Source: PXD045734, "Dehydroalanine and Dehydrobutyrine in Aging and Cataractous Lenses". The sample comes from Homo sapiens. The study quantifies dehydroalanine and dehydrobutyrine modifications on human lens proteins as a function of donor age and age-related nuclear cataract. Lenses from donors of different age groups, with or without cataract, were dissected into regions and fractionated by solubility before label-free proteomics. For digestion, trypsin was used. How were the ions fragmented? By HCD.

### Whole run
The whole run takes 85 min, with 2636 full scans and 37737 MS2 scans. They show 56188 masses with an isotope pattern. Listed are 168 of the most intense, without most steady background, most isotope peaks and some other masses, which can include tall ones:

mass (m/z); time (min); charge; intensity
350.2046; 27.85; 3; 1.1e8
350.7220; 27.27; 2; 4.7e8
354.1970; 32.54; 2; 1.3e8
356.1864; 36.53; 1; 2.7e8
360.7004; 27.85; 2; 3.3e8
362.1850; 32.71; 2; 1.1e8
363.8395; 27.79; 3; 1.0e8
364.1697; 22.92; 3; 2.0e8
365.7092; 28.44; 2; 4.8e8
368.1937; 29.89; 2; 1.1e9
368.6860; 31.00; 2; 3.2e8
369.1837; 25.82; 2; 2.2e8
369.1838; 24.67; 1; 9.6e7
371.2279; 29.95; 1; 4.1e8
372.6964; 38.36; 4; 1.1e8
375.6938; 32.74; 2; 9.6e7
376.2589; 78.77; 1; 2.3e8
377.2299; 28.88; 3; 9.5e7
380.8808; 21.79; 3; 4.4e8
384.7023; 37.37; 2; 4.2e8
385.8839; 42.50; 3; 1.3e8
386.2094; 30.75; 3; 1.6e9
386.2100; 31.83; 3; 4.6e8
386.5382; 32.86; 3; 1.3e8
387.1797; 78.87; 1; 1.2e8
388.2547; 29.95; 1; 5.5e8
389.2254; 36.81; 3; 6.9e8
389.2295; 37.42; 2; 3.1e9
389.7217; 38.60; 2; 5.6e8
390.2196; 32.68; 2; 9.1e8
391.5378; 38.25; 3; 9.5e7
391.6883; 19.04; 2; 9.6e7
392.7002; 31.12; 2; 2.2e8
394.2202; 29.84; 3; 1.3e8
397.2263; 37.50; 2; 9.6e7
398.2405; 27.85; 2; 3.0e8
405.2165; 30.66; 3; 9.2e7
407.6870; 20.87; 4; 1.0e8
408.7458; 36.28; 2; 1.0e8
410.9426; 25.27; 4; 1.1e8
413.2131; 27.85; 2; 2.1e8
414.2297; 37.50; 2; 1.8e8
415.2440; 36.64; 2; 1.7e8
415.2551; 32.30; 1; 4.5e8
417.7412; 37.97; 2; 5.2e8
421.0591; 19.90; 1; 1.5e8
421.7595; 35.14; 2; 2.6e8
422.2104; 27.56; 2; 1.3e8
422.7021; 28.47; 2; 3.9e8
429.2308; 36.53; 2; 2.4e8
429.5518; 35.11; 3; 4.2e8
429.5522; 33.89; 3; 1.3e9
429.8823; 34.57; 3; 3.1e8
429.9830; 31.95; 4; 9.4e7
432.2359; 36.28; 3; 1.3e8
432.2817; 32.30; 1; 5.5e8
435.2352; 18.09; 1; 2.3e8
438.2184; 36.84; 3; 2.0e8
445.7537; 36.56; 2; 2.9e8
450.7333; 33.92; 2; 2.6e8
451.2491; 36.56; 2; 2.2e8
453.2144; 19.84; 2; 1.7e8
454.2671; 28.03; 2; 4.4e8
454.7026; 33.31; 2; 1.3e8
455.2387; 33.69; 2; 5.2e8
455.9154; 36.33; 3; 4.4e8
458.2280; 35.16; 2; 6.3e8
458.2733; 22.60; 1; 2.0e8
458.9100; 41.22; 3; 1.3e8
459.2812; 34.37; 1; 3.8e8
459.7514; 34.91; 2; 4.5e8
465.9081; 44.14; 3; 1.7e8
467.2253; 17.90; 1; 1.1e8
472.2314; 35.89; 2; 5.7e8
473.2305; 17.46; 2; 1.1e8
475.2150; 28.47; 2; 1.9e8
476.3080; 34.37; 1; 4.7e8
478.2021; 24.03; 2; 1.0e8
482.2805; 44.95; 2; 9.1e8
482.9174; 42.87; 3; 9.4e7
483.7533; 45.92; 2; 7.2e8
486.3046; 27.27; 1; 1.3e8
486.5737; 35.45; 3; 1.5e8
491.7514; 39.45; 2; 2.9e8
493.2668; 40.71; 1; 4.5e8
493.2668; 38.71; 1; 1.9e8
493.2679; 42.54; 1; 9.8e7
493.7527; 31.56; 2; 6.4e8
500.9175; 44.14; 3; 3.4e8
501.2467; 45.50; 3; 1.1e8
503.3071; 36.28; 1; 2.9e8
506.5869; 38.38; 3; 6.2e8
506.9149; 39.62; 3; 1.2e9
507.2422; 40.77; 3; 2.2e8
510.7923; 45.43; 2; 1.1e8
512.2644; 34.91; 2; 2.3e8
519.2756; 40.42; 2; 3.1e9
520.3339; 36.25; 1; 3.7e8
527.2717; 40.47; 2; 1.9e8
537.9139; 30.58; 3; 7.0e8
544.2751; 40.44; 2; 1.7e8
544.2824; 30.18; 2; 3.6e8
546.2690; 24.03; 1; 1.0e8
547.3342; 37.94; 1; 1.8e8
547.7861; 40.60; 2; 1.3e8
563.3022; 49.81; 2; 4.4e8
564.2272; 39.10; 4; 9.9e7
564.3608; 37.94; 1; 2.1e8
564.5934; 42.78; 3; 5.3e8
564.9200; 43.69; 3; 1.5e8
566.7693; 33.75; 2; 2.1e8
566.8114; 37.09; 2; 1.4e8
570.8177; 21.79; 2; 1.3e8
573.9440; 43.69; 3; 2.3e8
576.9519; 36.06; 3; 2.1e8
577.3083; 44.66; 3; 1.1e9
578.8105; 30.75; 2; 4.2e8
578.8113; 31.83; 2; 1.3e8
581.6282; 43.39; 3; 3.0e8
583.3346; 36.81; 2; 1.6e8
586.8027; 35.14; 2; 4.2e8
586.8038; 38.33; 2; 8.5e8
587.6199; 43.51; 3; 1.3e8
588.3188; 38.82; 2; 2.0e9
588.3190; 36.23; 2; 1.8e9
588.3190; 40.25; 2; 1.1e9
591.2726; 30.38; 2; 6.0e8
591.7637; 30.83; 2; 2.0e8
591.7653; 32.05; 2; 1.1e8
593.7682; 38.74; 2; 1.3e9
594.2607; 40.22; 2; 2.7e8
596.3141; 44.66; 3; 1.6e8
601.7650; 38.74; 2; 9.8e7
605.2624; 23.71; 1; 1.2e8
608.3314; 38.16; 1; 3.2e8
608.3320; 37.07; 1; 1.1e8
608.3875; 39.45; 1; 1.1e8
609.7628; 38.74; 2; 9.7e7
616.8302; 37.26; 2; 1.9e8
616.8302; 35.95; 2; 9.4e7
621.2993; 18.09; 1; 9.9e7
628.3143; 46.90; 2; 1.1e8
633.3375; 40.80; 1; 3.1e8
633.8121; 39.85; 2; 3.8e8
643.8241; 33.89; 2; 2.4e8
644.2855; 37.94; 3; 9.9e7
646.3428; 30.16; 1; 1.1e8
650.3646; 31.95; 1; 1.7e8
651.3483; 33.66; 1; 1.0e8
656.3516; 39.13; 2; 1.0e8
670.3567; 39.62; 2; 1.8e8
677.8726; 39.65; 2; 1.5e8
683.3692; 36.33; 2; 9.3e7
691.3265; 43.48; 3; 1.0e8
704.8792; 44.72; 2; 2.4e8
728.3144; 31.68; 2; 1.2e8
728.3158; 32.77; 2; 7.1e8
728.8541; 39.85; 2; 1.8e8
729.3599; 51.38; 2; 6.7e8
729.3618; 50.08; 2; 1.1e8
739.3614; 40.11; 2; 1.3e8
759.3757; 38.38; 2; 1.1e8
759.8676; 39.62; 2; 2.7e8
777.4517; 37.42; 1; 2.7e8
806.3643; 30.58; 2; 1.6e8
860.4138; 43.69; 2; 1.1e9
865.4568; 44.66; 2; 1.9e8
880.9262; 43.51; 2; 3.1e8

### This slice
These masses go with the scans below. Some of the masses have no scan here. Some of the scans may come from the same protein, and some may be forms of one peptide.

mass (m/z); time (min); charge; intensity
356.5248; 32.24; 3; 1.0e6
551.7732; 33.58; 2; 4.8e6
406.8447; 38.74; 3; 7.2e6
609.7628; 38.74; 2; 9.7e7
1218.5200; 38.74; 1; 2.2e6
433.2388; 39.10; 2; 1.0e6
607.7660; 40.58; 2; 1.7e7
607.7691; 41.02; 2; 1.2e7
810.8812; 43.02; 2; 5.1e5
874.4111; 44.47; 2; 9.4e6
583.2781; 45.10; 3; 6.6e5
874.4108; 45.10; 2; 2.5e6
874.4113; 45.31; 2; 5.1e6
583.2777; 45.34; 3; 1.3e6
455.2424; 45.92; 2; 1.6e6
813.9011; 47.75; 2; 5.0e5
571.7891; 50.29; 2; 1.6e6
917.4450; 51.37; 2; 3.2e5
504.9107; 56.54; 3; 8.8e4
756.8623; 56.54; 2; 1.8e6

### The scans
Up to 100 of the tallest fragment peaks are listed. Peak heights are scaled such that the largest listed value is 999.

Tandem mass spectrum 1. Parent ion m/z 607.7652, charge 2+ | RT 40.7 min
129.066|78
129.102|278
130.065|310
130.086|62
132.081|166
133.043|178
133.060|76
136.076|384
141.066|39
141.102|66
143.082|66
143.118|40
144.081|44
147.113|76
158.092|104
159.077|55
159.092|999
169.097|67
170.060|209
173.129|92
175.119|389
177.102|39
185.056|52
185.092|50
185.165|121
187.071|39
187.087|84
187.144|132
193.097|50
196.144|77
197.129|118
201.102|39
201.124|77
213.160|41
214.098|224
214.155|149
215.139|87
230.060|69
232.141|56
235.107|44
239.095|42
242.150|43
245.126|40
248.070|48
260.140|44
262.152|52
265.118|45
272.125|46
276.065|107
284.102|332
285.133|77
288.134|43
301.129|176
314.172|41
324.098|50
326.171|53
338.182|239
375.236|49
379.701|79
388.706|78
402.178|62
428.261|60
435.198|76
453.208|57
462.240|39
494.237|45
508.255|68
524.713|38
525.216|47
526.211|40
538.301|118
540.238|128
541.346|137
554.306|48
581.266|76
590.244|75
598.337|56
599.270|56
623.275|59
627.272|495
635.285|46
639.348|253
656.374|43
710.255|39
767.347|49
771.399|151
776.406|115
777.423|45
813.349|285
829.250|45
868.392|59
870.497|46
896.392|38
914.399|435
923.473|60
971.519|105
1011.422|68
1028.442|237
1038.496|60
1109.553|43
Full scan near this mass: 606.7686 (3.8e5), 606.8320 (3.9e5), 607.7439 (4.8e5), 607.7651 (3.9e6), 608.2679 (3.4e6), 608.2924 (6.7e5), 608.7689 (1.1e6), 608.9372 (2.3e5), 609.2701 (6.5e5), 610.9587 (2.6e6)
What each peak is: Y immonium 136.076, y1-NH3 158.092, W immonium 159.092, y1 175.119, internal TW-CO 260.140, b2-NH3 284.102, internal TW 288.134, b2 301.129, y2 338.182, b3 402.178, y3-H2O 435.198, y3 453.208, y4 540.238, y5 627.272, y6 813.349, y7-H2O 896.392, y7 914.399, y8-NH3 1011.422, y8 1028.442
Putative IDs:
1. WNTWSSS[+27.9949]YR | very likely

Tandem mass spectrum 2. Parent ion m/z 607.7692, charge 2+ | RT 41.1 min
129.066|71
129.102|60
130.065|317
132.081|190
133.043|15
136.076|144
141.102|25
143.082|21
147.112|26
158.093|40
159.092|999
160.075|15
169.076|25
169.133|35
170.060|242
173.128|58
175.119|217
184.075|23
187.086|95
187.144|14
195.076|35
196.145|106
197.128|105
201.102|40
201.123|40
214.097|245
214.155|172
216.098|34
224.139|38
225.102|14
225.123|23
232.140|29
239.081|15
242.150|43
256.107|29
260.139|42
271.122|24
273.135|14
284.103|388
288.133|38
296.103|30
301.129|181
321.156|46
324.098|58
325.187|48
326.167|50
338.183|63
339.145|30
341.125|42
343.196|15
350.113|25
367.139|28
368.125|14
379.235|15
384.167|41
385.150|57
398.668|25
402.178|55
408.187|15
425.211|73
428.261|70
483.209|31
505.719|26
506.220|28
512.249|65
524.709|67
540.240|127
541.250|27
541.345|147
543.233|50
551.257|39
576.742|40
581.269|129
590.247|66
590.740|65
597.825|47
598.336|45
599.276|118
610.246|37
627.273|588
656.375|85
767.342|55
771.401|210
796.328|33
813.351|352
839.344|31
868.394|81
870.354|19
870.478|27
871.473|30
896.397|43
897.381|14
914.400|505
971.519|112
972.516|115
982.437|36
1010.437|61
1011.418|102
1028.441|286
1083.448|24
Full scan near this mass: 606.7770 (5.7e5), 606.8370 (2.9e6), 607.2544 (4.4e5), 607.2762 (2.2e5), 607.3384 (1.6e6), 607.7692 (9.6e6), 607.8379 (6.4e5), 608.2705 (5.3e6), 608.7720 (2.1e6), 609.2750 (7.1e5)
Same precursor as scan 1 and at about the same time. A modification may sit on another residue here, which would move the fragments between the two sites. Shared peaks include scan 1's b3, y1, y2, y4, y5, y6, y7 and y8.
What each peak is: Y immonium 136.076, y1-NH3 158.093, W immonium 159.092, y1 175.119, internal NT 216.098, internal TW-CO 260.139, a2 273.135, b2-NH3 284.103, internal TW 288.133, b2 301.129, y2-NH3 321.156, y2 338.183, b3-H2O 384.167, b3-NH3 385.150, y6-NH3 2+ 398.668, b3 402.178, y3-NH3 408.187, y3 425.211, y8-H2O 2+ 505.719, y8-H2O 2+ isotope 506.220, y4 540.240, y5-NH3 610.246, y5 627.273, y6-NH3 796.328, y6 813.351, y7-H2O 896.397, y7-NH3 897.381, y7 914.400, y8-H2O 1010.437, y8-NH3 1011.418, y8 1028.441
Putative IDs:
1. WNTWSS[+27.9949]SYR | likely
2. WNTWS[+27.9949]SSYR | long shot
The site of the modification is ambiguous.

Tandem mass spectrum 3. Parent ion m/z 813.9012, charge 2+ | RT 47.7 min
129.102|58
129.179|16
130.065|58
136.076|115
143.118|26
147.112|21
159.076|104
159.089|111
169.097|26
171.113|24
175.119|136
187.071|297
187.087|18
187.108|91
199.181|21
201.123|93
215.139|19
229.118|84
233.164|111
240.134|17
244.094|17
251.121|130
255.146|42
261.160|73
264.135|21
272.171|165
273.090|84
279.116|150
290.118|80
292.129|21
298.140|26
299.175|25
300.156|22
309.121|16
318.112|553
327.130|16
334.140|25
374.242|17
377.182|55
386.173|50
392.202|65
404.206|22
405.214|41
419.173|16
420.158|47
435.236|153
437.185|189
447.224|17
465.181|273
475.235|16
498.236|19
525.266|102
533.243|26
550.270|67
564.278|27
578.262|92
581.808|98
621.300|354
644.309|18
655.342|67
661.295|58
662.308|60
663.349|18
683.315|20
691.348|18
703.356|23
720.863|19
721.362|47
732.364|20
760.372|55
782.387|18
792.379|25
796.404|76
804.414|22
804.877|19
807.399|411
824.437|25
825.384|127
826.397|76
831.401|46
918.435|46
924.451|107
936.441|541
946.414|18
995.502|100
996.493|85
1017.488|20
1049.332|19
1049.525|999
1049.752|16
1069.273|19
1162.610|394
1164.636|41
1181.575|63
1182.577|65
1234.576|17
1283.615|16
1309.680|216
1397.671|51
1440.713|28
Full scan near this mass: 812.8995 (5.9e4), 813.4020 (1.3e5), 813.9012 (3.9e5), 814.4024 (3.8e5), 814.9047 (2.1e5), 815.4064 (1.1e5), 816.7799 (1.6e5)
What each peak is: Y immonium 136.076, a2 159.076, y1 175.119, b2 187.071, internal FI-CO 233.164, internal MF-CO 251.121, y2-NH3 255.146, internal FI 261.160, y2 272.171, internal MF 279.116, a3 290.118, b3 318.112, internal FIL 374.242, internal MFI 392.202, y6 2+ 404.206, y3 435.236, a4 437.185, b4 465.181, y8 2+ 525.266, a5 550.270, y4 564.278, b5 578.262, y9 2+ 581.808, y5 621.300, y10 2+ 655.342, a6 663.349, b6 691.348, y11 2+ 720.863, y6 807.399, y7-H2O 918.435, y7 936.441, y8 1049.525, y9 1162.610, y10 1309.680, y11 1440.713
Putative IDs:
1. GEMFILEK[+58.0055]GEYPR | likely

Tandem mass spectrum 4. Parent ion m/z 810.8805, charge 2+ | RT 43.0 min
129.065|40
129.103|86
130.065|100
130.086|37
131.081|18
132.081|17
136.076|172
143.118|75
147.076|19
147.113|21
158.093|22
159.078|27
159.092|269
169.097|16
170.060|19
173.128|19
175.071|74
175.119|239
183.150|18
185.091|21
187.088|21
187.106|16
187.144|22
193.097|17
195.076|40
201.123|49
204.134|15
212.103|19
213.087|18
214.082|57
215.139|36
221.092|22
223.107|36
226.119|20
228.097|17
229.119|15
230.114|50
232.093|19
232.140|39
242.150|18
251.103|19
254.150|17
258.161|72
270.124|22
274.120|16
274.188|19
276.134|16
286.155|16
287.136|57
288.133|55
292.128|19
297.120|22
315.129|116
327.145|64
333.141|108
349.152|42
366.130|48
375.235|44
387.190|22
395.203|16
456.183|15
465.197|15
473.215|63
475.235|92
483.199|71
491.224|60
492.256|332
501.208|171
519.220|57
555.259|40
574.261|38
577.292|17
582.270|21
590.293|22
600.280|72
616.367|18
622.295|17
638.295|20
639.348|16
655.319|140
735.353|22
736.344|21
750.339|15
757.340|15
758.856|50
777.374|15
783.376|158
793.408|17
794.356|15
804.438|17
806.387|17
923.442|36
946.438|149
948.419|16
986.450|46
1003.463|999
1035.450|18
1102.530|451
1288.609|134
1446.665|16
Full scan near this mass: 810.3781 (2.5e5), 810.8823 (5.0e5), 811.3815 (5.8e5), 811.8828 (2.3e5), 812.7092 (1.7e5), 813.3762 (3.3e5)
What each peak is: internal GT-CO 131.081, Y immonium 136.076, a2 147.076, y1-NH3 158.093, internal GT 159.078, W immonium 159.092, b2 175.071, y1 175.119, internal GY-CO 193.097, b3-H2O 214.082, internal GY 221.092, b3 232.093, internal WV-CO 258.161, internal TW-H2O 270.124, internal WV 286.155, internal TW 288.133, internal YQ 292.128, b4-H2O 315.129, b4 333.141, internal GYQ 349.152, y3 395.203, y4-NH3 475.235, a5 491.224, y4 492.256, b5-H2O 501.208, b5 519.220, b6-H2O 600.280, y5-NH3 638.295, y5 655.319, y6 783.376, y7 946.438, b9-H2O 948.419, y8 1003.463, y9 1102.530, y10 1288.609
Putative IDs:
1. SSGTWVGYQYPGYR | near certain

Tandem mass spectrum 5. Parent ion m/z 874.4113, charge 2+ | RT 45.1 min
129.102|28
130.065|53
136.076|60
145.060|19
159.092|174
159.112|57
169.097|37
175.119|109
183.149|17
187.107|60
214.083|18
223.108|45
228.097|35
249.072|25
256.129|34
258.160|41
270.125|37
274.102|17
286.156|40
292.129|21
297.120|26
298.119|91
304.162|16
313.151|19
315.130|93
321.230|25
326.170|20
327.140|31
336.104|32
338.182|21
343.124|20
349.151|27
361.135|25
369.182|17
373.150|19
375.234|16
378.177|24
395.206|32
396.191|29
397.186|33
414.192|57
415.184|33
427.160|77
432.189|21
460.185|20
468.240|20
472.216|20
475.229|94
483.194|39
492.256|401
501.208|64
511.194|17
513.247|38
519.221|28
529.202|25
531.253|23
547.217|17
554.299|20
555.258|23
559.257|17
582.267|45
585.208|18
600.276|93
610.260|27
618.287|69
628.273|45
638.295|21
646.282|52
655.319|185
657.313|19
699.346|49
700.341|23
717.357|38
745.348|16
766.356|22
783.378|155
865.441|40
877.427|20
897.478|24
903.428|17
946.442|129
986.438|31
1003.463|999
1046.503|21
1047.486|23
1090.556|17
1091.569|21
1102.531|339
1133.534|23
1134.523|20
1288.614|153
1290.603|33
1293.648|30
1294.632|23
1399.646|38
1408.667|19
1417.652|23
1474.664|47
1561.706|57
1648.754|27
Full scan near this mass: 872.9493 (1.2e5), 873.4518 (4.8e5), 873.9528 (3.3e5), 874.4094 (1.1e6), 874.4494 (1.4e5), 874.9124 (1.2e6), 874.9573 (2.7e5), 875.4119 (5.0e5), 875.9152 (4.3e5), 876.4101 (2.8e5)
Compared with scan 4, the neutral mass is about 127.06 Da heavier. Recurring here: scan 4's y3, y4, y5, y6, y7, y8, y9 and y10. Moved by the same mass: scan 4's b5 to 646.282 (b6 here).
What each peak is: Y immonium 136.076, internal SG 145.060, W immonium 159.092, a2 159.112, b2-H2O 169.097, y1 175.119, b2 187.107, b3-H2O 256.129, internal WV-CO 258.160, internal SGT[+27.9949] 274.102, internal WV 286.156, internal YQ 292.129, b4-H2O 313.151, y2 338.182, internal GYQ 349.151, internal SSGT[+27.9949] 361.135, internal GT[+27.9949]W 373.150, y3-NH3 378.177, y3 395.206, internal SGT[+27.9949]W 460.185, internal GT[+27.9949]WV 472.216, y4-NH3 475.229, y4 492.256, a6 618.287, b6-H2O 628.273, y5-NH3 638.295, b6 646.282, y5 655.319, a7 717.357, b7 745.348, y6-NH3 766.356, y6 783.378, y7 946.442, y8-NH3 986.438, y8 1003.463, y9 1102.531, y10 1288.614, y11-H2O 1399.646, y11 1417.652, y12 1474.664, y13 1561.706
Putative IDs:
1. VSSGT[+27.9949]WVGYQYPGYR | very likely

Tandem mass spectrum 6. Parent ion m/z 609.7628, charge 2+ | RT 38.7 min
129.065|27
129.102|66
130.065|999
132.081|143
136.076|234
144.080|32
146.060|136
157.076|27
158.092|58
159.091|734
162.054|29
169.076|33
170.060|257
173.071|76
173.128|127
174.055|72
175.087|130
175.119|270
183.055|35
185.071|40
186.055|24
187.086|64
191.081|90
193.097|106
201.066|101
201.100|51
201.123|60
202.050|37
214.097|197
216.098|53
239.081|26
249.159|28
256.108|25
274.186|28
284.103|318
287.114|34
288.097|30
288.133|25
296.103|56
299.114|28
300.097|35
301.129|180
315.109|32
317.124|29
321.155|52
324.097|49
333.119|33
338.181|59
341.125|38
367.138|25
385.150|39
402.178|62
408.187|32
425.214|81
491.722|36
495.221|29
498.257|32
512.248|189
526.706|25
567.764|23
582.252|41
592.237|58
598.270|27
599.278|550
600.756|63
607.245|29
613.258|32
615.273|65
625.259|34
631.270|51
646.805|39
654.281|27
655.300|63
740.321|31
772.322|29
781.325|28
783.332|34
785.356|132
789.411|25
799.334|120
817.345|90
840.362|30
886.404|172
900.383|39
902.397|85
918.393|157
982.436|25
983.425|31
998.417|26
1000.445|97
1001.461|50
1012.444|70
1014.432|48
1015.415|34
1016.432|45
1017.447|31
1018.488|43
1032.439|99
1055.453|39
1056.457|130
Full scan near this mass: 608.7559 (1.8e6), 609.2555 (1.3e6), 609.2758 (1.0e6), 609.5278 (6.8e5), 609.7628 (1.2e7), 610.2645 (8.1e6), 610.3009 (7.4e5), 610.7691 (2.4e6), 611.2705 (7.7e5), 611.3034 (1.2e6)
Compared with scan 1, the neutral mass is about 4.00 Da heavier. Shared peaks include that scan's b2, b3, y1 and y2. Shifted by that mass: scan 1's y6 to 817.345, y7 to 918.393, y8 to 1032.439.
What each peak is: Y immonium 136.076, y1-NH3 158.092, W immonium 159.091, y1 175.119, internal NT 216.098, b2-NH3 284.103, b2 301.129, y2-NH3 321.155, y2 338.181, b3-NH3 385.150, b3 402.178, y3-NH3 408.187, y3 425.214, y4-NH3 495.221, y4 512.248, y5-NH3 582.252, y5 599.278, parent-H2O 2+ 600.756, y6-H2O 799.334, y6 817.345, y7-H2O 900.383, y7 918.393, y8-H2O 1014.432, y8-NH3 1015.415, y8 1032.439
Putative IDs:
1. WNTW[+31.9898]SSSYR | very likely

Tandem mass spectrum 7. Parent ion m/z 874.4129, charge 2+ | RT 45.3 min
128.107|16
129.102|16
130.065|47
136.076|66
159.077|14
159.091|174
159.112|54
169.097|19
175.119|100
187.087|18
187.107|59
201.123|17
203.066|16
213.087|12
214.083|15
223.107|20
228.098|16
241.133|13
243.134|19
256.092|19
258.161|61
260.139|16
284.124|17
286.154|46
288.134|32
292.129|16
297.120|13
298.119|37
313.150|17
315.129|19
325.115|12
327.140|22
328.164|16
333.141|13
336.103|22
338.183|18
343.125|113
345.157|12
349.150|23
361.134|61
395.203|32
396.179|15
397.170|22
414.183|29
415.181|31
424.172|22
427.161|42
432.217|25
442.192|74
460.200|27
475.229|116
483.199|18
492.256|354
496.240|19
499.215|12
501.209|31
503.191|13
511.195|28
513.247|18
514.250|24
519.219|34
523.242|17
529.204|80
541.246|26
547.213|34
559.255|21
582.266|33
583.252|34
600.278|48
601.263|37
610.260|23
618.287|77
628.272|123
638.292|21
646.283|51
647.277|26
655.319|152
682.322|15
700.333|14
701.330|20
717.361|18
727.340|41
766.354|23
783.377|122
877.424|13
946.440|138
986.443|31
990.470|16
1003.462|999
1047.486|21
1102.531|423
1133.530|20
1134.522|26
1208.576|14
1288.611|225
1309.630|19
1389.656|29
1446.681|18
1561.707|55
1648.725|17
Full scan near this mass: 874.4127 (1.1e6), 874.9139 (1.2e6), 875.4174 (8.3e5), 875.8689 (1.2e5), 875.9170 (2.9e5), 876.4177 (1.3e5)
The same precursor as scan 5 and at about the same time. A modification may sit on another residue here, which would move the fragments between the two sites. Shared peaks include scan 5's y4, y5, y6, y7, y8, y9, y10 and y13.
What each peak is: Y immonium 136.076, internal GT 159.077, W immonium 159.091, a2 159.112, b2-H2O 169.097, y1 175.119, b2 187.107, internal SS[+27.9949] 203.066, internal WV-CO 258.161, internal TW-CO 260.139, b3-H2O 284.124, internal WV 286.154, internal TW 288.134, internal YQ 292.129, y2 338.183, internal GTW 345.157, internal GYQ 349.150, internal SS[+27.9949]GT 361.134, y3 395.203, b5-H2O 442.192, b5 460.200, y4-NH3 475.229, y4 492.256, a6 618.287, b6-H2O 628.272, y5-NH3 638.292, b6 646.283, y5 655.319, b7-H2O 727.340, y6-NH3 766.354, y6 783.377, y7 946.440, y8-NH3 986.443, y8 1003.462, y9 1102.531, y10 1288.611, y11 1389.656, y12 1446.681, y13 1561.707, y14 1648.725
Putative IDs:
1. VSS[+27.9949]GTWVGYQYPGYR | very likely

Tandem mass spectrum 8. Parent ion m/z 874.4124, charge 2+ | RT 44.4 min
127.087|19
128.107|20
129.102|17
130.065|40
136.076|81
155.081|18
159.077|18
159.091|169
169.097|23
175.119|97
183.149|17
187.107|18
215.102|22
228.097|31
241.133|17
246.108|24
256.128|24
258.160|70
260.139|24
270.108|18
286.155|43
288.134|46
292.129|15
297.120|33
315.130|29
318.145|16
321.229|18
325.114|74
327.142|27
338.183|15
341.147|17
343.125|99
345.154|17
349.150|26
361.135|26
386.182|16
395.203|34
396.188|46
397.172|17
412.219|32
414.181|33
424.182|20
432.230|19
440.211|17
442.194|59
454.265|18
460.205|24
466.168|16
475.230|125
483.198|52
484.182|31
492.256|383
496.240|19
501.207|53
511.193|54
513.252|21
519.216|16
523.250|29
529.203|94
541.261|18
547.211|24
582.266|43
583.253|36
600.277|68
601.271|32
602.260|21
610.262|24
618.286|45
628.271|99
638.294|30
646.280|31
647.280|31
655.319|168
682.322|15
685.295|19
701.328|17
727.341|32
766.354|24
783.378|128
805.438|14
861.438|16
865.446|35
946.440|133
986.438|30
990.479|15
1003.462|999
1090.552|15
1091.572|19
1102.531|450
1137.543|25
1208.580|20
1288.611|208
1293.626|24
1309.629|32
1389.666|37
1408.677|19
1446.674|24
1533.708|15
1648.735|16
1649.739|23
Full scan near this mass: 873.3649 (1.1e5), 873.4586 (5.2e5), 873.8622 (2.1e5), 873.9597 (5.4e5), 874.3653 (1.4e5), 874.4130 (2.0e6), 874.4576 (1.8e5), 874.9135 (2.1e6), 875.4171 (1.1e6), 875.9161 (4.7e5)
The same precursor as scan 7. A modification may sit on another residue here, which would move the fragments between the two sites. Shared peaks include that scan's y6, y7, y8, y9, y10, y11, y12 and y14.
What each peak is: internal PG-CO 127.087, Y immonium 136.076, internal PG 155.081, internal GT 159.077, W immonium 159.091, y1 175.119, a2 187.107, b2 215.102, internal SGT-H2O 228.097, internal SGT 246.108, internal WV-CO 258.160, internal TW-CO 260.139, internal WV 286.155, internal TW 288.134, internal YQ 292.129, internal YPG 318.145, internal GTW-H2O 327.142, y2 338.183, b4-H2O 341.147, internal GTW 345.154, internal GYQ 349.150, internal S[+27.9949]SGT 361.135, y3 395.203, b5-H2O 442.194, b5 460.205, y4-NH3 475.230, y4 492.256, a6 618.286, b6-H2O 628.271, y5-NH3 638.294, b6 646.280, y5 655.319, b7-H2O 727.341, y6-NH3 766.354, y6 783.378, y7 946.440, y8-NH3 986.438, y8 1003.462, y9 1102.531, y10 1288.611, y11 1389.666, y12 1446.674, y13 1533.708, y14 1648.735, y14 isotope 1649.739
Putative IDs:
1. VS[+27.9949]SGTWVGYQYPGYR | toss-up
2. VSS[+27.9949]GTWVGYQYPGYR | long shot
The site of the modification is ambiguous.

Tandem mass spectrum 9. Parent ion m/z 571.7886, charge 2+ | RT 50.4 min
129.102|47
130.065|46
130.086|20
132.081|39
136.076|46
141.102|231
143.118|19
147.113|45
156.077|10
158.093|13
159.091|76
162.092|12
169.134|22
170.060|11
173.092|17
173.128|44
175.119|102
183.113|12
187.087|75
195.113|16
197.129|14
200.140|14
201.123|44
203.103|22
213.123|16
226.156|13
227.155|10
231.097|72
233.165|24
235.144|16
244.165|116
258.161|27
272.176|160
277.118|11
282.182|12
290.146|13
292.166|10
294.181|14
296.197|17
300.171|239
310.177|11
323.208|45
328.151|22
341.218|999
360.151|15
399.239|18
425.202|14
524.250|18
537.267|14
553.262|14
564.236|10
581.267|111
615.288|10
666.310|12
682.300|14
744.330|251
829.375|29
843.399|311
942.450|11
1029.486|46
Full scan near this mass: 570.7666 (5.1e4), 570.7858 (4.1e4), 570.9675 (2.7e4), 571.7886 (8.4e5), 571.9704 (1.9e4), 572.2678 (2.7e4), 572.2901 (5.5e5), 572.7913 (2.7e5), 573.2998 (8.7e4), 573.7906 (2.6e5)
What each peak is: Y immonium 136.076, y1-NH3 158.093, W immonium 159.091, y1 175.119, a2 272.176, y2 290.146, b2 300.171, y3-NH3 360.151, b3 399.239, y4 524.250, y5-NH3 564.236, y5 581.267, y6 744.330, y7 843.399, y8 1029.486
Putative IDs:
1. LWVYGFSDR | near certain

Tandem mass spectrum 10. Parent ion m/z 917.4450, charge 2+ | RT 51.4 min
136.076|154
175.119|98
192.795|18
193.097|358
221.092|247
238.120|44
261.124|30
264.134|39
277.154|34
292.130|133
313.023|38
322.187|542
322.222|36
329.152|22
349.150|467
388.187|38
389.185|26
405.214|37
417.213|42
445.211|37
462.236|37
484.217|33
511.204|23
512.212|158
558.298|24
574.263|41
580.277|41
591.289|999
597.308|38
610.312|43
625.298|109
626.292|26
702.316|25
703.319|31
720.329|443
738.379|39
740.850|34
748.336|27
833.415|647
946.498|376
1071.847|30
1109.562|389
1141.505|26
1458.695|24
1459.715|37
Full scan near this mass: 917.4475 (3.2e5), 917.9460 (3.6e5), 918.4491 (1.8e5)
What each peak is: Y immonium 136.076, y1 175.119, a2 193.097, b2 221.092, internal YQ-CO 264.134, internal YL 277.154, internal YQ 292.130, y2 322.187, internal GYQ 349.150, internal QYL 405.214, y7 2+ 417.213, internal GYQY 512.212, y5-NH3 574.263, y5 591.289, y10-H2O 2+ 610.312, y6-H2O 702.316, y6 720.329, y7 833.415, y8 946.498, y9 1109.562
Putative IDs:
1. GYRGYQYLLEPGDFR | very likely

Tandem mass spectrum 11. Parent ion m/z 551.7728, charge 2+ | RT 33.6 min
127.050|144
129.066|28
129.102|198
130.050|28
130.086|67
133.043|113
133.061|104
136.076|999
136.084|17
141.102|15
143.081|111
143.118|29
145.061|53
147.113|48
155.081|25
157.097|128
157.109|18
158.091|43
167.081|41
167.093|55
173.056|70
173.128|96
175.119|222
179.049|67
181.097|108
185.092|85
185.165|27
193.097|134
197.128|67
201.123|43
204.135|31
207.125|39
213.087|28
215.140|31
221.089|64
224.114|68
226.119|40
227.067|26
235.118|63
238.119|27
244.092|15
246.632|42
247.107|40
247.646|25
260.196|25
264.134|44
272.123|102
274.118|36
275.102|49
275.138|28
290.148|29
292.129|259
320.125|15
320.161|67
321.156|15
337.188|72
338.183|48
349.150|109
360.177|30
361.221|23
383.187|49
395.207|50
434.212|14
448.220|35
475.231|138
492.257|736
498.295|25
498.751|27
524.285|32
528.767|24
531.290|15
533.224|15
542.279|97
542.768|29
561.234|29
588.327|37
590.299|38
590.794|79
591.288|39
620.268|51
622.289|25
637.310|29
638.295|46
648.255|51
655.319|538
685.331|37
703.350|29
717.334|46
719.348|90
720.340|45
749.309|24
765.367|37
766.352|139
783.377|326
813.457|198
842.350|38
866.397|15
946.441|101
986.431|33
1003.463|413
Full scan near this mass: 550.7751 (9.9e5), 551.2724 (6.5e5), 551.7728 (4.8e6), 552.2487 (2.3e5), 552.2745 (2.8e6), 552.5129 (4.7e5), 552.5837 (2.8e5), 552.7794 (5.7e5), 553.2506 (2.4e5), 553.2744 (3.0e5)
Relative to scan 4, this peptide measures about 518.22 Da lighter. Shared peaks include scan 4's y1, y3, y4, y5, y6, y7 and y8.
What each peak is: a2 129.102, Y immonium 136.076, internal PG 155.081, b2 157.097, y1-H2O 157.109, y1-NH3 158.091, y1 175.119, y4-NH3 2+ 238.119, y4 2+ 246.632, internal YQ-CO 264.134, internal YQ 292.129, b3 320.161, y2-NH3 321.156, y2 338.183, internal GYQ 349.150, y3 395.207, b4 448.220, y4-NH3 475.231, y4 492.257, parent-H2O 2+ 542.768, y5-NH3 638.295, y5 655.319, y6-NH3 766.352, y6 783.377, y7 946.441, y8-NH3 986.431, y8 1003.463
Putative IDs:
1. VGYQYPGYR | near certain

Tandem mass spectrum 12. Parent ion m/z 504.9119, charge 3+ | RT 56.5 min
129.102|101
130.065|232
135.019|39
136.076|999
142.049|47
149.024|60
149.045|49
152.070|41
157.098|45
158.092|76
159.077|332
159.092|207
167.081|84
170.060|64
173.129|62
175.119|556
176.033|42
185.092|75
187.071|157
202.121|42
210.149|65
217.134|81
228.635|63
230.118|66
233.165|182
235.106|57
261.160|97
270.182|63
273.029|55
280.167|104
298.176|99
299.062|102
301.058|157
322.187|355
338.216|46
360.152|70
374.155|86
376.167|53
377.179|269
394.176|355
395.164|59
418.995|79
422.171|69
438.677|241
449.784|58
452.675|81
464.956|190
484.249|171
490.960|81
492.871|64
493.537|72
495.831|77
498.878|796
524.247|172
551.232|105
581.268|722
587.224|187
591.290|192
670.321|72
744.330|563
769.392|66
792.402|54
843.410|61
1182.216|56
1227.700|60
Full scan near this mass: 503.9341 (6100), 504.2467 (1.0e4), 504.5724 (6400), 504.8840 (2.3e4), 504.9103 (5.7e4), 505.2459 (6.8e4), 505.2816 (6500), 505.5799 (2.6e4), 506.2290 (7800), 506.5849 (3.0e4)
Compared with scan 9, the neutral mass is about 370.15 Da heavier. Recurring here: scan 9's y1, y4, y5, y6 and y7. Shifted by that mass: scan 9's b2 to 670.321 (b6 here), b3 to 769.392 (b7 here).
What each peak is: Y immonium 136.076, internal PS-CO 157.098, y1-NH3 158.092, a2 159.077, W immonium 159.092, internal PS-H2O 167.081, y1 175.119, internal PS 185.092, b2 187.071, internal PSL-H2O 280.167, internal PSL 298.176, y3-NH3 360.152, y3 377.179, b5 484.249, y4 524.247, y5 581.268, b6 670.321, y6 744.330, b7 769.392, y7 843.410
Putative IDs:
1. DAPSLWVYGFSDR | near certain

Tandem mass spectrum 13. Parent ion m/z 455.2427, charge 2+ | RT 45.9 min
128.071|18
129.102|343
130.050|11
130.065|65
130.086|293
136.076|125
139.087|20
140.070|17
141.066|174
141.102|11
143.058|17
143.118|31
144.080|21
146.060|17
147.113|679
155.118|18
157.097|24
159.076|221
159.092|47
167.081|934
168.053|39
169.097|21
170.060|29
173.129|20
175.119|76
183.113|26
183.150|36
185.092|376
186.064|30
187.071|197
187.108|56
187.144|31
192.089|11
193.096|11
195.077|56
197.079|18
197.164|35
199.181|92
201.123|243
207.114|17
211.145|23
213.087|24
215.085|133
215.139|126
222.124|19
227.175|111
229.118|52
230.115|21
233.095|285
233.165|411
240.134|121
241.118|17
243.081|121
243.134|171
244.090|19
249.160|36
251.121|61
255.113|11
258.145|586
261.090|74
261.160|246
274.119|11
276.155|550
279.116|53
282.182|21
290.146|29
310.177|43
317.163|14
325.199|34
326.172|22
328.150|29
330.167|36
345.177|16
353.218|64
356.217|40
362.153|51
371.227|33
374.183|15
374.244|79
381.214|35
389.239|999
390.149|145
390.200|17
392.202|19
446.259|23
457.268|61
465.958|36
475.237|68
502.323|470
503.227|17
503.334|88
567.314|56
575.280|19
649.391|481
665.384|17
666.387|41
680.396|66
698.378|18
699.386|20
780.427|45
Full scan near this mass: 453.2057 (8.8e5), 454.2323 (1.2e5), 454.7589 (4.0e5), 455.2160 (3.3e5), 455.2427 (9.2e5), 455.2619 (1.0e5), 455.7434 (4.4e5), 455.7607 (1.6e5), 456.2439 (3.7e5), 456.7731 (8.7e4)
What each peak is: y1-H2O 129.102, y1-NH3 130.086, y1 147.113, internal IL-CO 199.181, internal LE-CO 215.139, internal IL 227.175, a2 233.095, internal FI-CO 233.165, b2-H2O 243.081, internal LE 243.134, internal MF-CO 251.121, y2-H2O 258.145, b2 261.090, internal FI 261.160, y2 276.155, internal MF 279.116, y5 2+ 325.199, internal ILE 356.217, y3-H2O 371.227, internal FIL 374.244, y3 389.239, b3-H2O 390.149, internal MFI 392.202, y4 502.323, b4-H2O 503.227, y5 649.391, y6 780.427
Putative IDs:
1. EMFILEK | near certain

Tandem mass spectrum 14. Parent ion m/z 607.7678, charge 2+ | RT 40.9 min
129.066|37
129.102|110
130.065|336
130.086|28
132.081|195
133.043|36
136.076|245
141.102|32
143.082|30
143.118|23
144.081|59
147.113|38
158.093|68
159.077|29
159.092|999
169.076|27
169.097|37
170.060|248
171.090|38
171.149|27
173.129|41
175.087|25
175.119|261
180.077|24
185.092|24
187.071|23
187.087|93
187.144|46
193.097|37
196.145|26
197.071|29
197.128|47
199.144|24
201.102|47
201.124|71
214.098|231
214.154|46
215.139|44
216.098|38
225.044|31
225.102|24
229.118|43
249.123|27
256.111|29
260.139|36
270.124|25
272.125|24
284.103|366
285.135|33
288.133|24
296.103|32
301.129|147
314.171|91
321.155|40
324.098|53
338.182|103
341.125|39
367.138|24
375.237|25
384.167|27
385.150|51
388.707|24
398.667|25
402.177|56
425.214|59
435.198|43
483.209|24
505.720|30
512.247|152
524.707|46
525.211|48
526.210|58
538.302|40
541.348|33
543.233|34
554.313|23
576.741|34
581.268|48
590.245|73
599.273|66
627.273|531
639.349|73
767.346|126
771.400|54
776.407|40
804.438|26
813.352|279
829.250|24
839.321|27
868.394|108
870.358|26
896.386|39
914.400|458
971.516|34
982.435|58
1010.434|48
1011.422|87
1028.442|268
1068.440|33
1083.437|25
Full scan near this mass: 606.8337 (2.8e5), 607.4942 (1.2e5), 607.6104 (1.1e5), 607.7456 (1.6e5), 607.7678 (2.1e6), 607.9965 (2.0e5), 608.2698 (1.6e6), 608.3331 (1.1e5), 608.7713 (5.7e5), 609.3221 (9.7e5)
The same precursor as scan 1 and at about the same time. A modification may sit on another residue here, which would move the fragments between the two sites. Recurring here: scan 1's b2, b3, y1, y2, y5, y6, y7 and y8.
What each peak is: Y immonium 136.076, y1-NH3 158.093, W immonium 159.092, y1 175.119, internal NT 216.098, internal TW-CO 260.139, internal TW-H2O 270.124, b2-NH3 284.103, internal TW 288.133, b2 301.129, y2-NH3 321.155, y2 338.182, b3-H2O 384.167, b3-NH3 385.150, y6-NH3 2+ 398.667, b3 402.177, y3 425.214, y8-H2O 2+ 505.720, y4 512.247, y5 627.273, y6 813.352, y7-H2O 896.386, y7 914.400, y8-H2O 1010.434, y8-NH3 1011.422, y8 1028.442
Putative IDs:
1. WNTWS[+27.9949]SSYR | very likely

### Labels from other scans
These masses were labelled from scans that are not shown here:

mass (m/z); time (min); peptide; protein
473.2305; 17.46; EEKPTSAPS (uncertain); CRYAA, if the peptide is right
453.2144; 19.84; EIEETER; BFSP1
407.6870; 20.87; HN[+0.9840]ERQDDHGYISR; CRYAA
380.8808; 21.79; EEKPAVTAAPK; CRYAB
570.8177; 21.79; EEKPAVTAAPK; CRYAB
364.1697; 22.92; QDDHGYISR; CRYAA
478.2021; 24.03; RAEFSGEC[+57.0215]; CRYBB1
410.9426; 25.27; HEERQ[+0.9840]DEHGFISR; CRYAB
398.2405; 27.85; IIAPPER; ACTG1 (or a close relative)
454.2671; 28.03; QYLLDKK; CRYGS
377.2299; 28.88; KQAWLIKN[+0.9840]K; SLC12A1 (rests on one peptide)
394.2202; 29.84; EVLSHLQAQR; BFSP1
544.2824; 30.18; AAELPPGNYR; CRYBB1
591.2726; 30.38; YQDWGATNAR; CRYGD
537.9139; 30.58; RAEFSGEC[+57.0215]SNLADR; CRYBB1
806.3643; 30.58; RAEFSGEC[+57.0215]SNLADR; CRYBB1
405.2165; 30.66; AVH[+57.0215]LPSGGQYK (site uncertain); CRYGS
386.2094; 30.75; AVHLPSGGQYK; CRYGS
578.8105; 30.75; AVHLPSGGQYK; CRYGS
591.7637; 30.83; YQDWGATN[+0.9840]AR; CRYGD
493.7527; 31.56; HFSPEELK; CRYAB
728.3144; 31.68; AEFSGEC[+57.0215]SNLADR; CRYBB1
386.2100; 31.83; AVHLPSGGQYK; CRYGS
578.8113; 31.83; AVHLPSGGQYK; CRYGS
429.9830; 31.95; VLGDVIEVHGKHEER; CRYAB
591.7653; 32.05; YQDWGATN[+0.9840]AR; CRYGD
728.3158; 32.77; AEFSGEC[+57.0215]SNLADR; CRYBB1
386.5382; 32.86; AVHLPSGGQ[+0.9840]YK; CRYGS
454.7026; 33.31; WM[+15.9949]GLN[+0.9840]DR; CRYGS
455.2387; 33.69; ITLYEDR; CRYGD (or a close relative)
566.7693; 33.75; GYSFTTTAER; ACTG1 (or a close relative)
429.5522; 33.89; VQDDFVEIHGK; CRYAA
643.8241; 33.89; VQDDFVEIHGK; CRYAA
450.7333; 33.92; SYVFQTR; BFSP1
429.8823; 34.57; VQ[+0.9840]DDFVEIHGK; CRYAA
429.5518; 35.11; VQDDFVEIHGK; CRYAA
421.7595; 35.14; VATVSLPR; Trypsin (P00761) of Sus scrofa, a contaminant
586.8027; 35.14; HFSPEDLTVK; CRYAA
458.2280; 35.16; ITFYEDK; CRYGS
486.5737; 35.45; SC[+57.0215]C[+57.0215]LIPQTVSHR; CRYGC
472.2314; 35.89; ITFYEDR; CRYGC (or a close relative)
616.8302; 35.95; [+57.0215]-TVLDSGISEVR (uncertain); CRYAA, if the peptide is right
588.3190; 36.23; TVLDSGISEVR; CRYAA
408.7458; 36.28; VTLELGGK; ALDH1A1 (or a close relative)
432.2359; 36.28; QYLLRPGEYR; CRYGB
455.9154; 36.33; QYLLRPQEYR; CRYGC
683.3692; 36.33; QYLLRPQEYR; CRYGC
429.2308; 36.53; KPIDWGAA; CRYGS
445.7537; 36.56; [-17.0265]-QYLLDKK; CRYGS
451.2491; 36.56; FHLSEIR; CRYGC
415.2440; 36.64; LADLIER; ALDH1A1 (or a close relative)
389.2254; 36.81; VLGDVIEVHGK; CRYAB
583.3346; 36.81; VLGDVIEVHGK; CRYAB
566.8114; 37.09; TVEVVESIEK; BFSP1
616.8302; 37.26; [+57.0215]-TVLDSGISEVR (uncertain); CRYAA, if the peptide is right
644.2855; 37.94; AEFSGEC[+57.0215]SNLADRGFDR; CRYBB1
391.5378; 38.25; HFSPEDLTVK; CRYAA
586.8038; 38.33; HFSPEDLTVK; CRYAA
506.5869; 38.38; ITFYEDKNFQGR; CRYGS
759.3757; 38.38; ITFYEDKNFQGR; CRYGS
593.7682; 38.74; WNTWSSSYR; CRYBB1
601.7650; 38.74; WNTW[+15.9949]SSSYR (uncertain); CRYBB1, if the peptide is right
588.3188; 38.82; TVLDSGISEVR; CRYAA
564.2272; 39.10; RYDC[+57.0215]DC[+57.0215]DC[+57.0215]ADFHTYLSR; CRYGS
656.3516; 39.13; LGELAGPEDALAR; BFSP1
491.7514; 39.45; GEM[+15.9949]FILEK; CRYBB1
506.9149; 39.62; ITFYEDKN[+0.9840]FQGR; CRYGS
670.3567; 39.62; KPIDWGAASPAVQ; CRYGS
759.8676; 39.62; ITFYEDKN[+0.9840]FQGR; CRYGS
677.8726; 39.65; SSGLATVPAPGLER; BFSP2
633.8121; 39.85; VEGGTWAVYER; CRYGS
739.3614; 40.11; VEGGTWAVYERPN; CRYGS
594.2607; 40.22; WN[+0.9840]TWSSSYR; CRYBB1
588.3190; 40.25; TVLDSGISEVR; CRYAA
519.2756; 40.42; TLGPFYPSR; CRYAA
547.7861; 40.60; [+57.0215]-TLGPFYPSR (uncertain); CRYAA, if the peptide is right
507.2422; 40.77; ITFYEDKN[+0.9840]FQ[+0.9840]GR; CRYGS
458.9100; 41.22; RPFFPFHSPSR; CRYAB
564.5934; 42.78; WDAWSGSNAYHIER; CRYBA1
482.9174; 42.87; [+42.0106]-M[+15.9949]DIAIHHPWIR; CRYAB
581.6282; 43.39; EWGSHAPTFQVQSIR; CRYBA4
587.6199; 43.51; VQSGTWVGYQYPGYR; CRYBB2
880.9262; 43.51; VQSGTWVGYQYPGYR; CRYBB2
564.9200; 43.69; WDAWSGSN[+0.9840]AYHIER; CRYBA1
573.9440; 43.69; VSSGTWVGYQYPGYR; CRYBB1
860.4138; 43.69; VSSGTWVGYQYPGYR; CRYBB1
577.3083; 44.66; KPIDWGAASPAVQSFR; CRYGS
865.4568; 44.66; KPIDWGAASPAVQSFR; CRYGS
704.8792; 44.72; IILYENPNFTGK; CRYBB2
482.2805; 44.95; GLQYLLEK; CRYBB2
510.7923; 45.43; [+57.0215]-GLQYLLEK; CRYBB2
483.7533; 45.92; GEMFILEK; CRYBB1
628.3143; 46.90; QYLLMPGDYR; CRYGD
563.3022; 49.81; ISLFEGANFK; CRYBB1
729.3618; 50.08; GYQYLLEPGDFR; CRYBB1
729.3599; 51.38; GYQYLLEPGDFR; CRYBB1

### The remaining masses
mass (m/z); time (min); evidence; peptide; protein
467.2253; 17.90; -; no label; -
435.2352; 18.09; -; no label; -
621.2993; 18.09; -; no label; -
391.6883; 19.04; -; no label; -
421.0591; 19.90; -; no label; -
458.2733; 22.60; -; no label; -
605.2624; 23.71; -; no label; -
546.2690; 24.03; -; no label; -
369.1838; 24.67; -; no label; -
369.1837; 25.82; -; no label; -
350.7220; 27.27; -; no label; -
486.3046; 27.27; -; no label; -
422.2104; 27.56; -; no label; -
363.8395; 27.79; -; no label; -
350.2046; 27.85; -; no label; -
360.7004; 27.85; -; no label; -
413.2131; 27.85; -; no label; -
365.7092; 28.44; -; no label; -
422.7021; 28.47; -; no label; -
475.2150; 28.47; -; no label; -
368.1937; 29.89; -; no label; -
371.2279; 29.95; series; probably an ethoxylated polymer, one of a series with steps of C2H4O; -
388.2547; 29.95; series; probably an ethoxylated polymer, one of a series with steps of C2H4O; -
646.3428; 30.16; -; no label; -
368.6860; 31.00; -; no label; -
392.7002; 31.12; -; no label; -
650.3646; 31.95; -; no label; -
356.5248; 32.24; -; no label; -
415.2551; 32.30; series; probably an ethoxylated polymer, one of a series with steps of C2H4O; -
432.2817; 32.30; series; probably an ethoxylated polymer, one of a series with steps of C2H4O; -
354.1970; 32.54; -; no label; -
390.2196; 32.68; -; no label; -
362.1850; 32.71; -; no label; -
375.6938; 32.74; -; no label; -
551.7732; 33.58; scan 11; VGYQYPGYR; CRYBB1 (or a close relative)
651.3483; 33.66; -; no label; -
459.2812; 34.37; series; probably an ethoxylated polymer, one of a series with steps of C2H4O; -
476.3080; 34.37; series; probably an ethoxylated polymer, one of a series with steps of C2H4O; -
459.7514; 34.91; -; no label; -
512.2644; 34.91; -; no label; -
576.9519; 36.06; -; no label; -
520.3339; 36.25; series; probably an ethoxylated polymer, one of a series with steps of C2H4O; -
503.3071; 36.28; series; probably an ethoxylated polymer, one of a series with steps of C2H4O; -
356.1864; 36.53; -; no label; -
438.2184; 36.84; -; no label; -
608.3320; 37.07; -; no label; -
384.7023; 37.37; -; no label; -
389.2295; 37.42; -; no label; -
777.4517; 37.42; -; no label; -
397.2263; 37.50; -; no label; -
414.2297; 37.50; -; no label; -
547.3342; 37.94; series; probably an ethoxylated polymer, one of a series with steps of C2H4O; -
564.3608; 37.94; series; probably an ethoxylated polymer, one of a series with steps of C2H4O; -
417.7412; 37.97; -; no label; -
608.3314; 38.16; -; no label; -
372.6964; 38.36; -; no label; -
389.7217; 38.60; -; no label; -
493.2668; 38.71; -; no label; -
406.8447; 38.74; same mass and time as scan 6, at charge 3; WNTW[+31.9898]SSSYR; CRYBB1
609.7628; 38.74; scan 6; WNTW[+31.9898]SSSYR; CRYBB1
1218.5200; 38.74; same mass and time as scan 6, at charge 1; WNTW[+31.9898]SSSYR; CRYBB1
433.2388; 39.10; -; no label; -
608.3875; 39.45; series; probably an ethoxylated polymer, one of a series with steps of C2H4O; -
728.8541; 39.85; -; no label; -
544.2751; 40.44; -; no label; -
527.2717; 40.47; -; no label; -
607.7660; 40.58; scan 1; WNTWSSS[+27.9949]YR; CRYBB1
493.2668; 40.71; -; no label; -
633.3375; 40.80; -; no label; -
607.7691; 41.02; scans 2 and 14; WNTWS[+27.9949]SSYR; CRYBB1
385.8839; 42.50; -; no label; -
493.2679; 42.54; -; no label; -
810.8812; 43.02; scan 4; SSGTWVGYQYPGYR; CRYBB1
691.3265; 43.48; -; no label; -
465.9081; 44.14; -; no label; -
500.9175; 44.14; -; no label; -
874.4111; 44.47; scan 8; VS[+27.9949]SGTWVGYQYPGYR (site uncertain); CRYBB1
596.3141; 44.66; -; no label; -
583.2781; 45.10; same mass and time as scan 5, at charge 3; VSSGT[+27.9949]WVGYQYPGYR; CRYBB1
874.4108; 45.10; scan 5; VSSGT[+27.9949]WVGYQYPGYR; CRYBB1
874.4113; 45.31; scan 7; VSS[+27.9949]GTWVGYQYPGYR; CRYBB1
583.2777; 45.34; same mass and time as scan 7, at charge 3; VSS[+27.9949]GTWVGYQYPGYR; CRYBB1
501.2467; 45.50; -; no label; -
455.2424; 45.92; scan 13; EMFILEK; CRYBB1
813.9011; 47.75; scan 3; GEMFILEK[+58.0055]GEYPR (uncertain); CRYBB1, if the peptide is right
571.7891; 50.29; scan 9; LWVYGFSDR; CRYBB1
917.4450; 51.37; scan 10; GYRGYQYLLEPGDFR; CRYBB1
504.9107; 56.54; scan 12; DAPSLWVYGFSDR; CRYBB1
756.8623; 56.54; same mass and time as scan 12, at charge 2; DAPSLWVYGFSDR; CRYBB1
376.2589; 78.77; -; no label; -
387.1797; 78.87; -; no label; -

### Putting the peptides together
- Scans 1, 2, 4, 5, 6, 7, 8, 9, 10, 11, 12, 13 and 14: 8 peptides of Beta-crystallin B1 (CRYBB1, P53674). These scans cover residues 112-118, 124-132, 170-182 and 188-214 of its 252 residues. 1 of the peptides could also come from a close relative. Scan 3 may belong here too.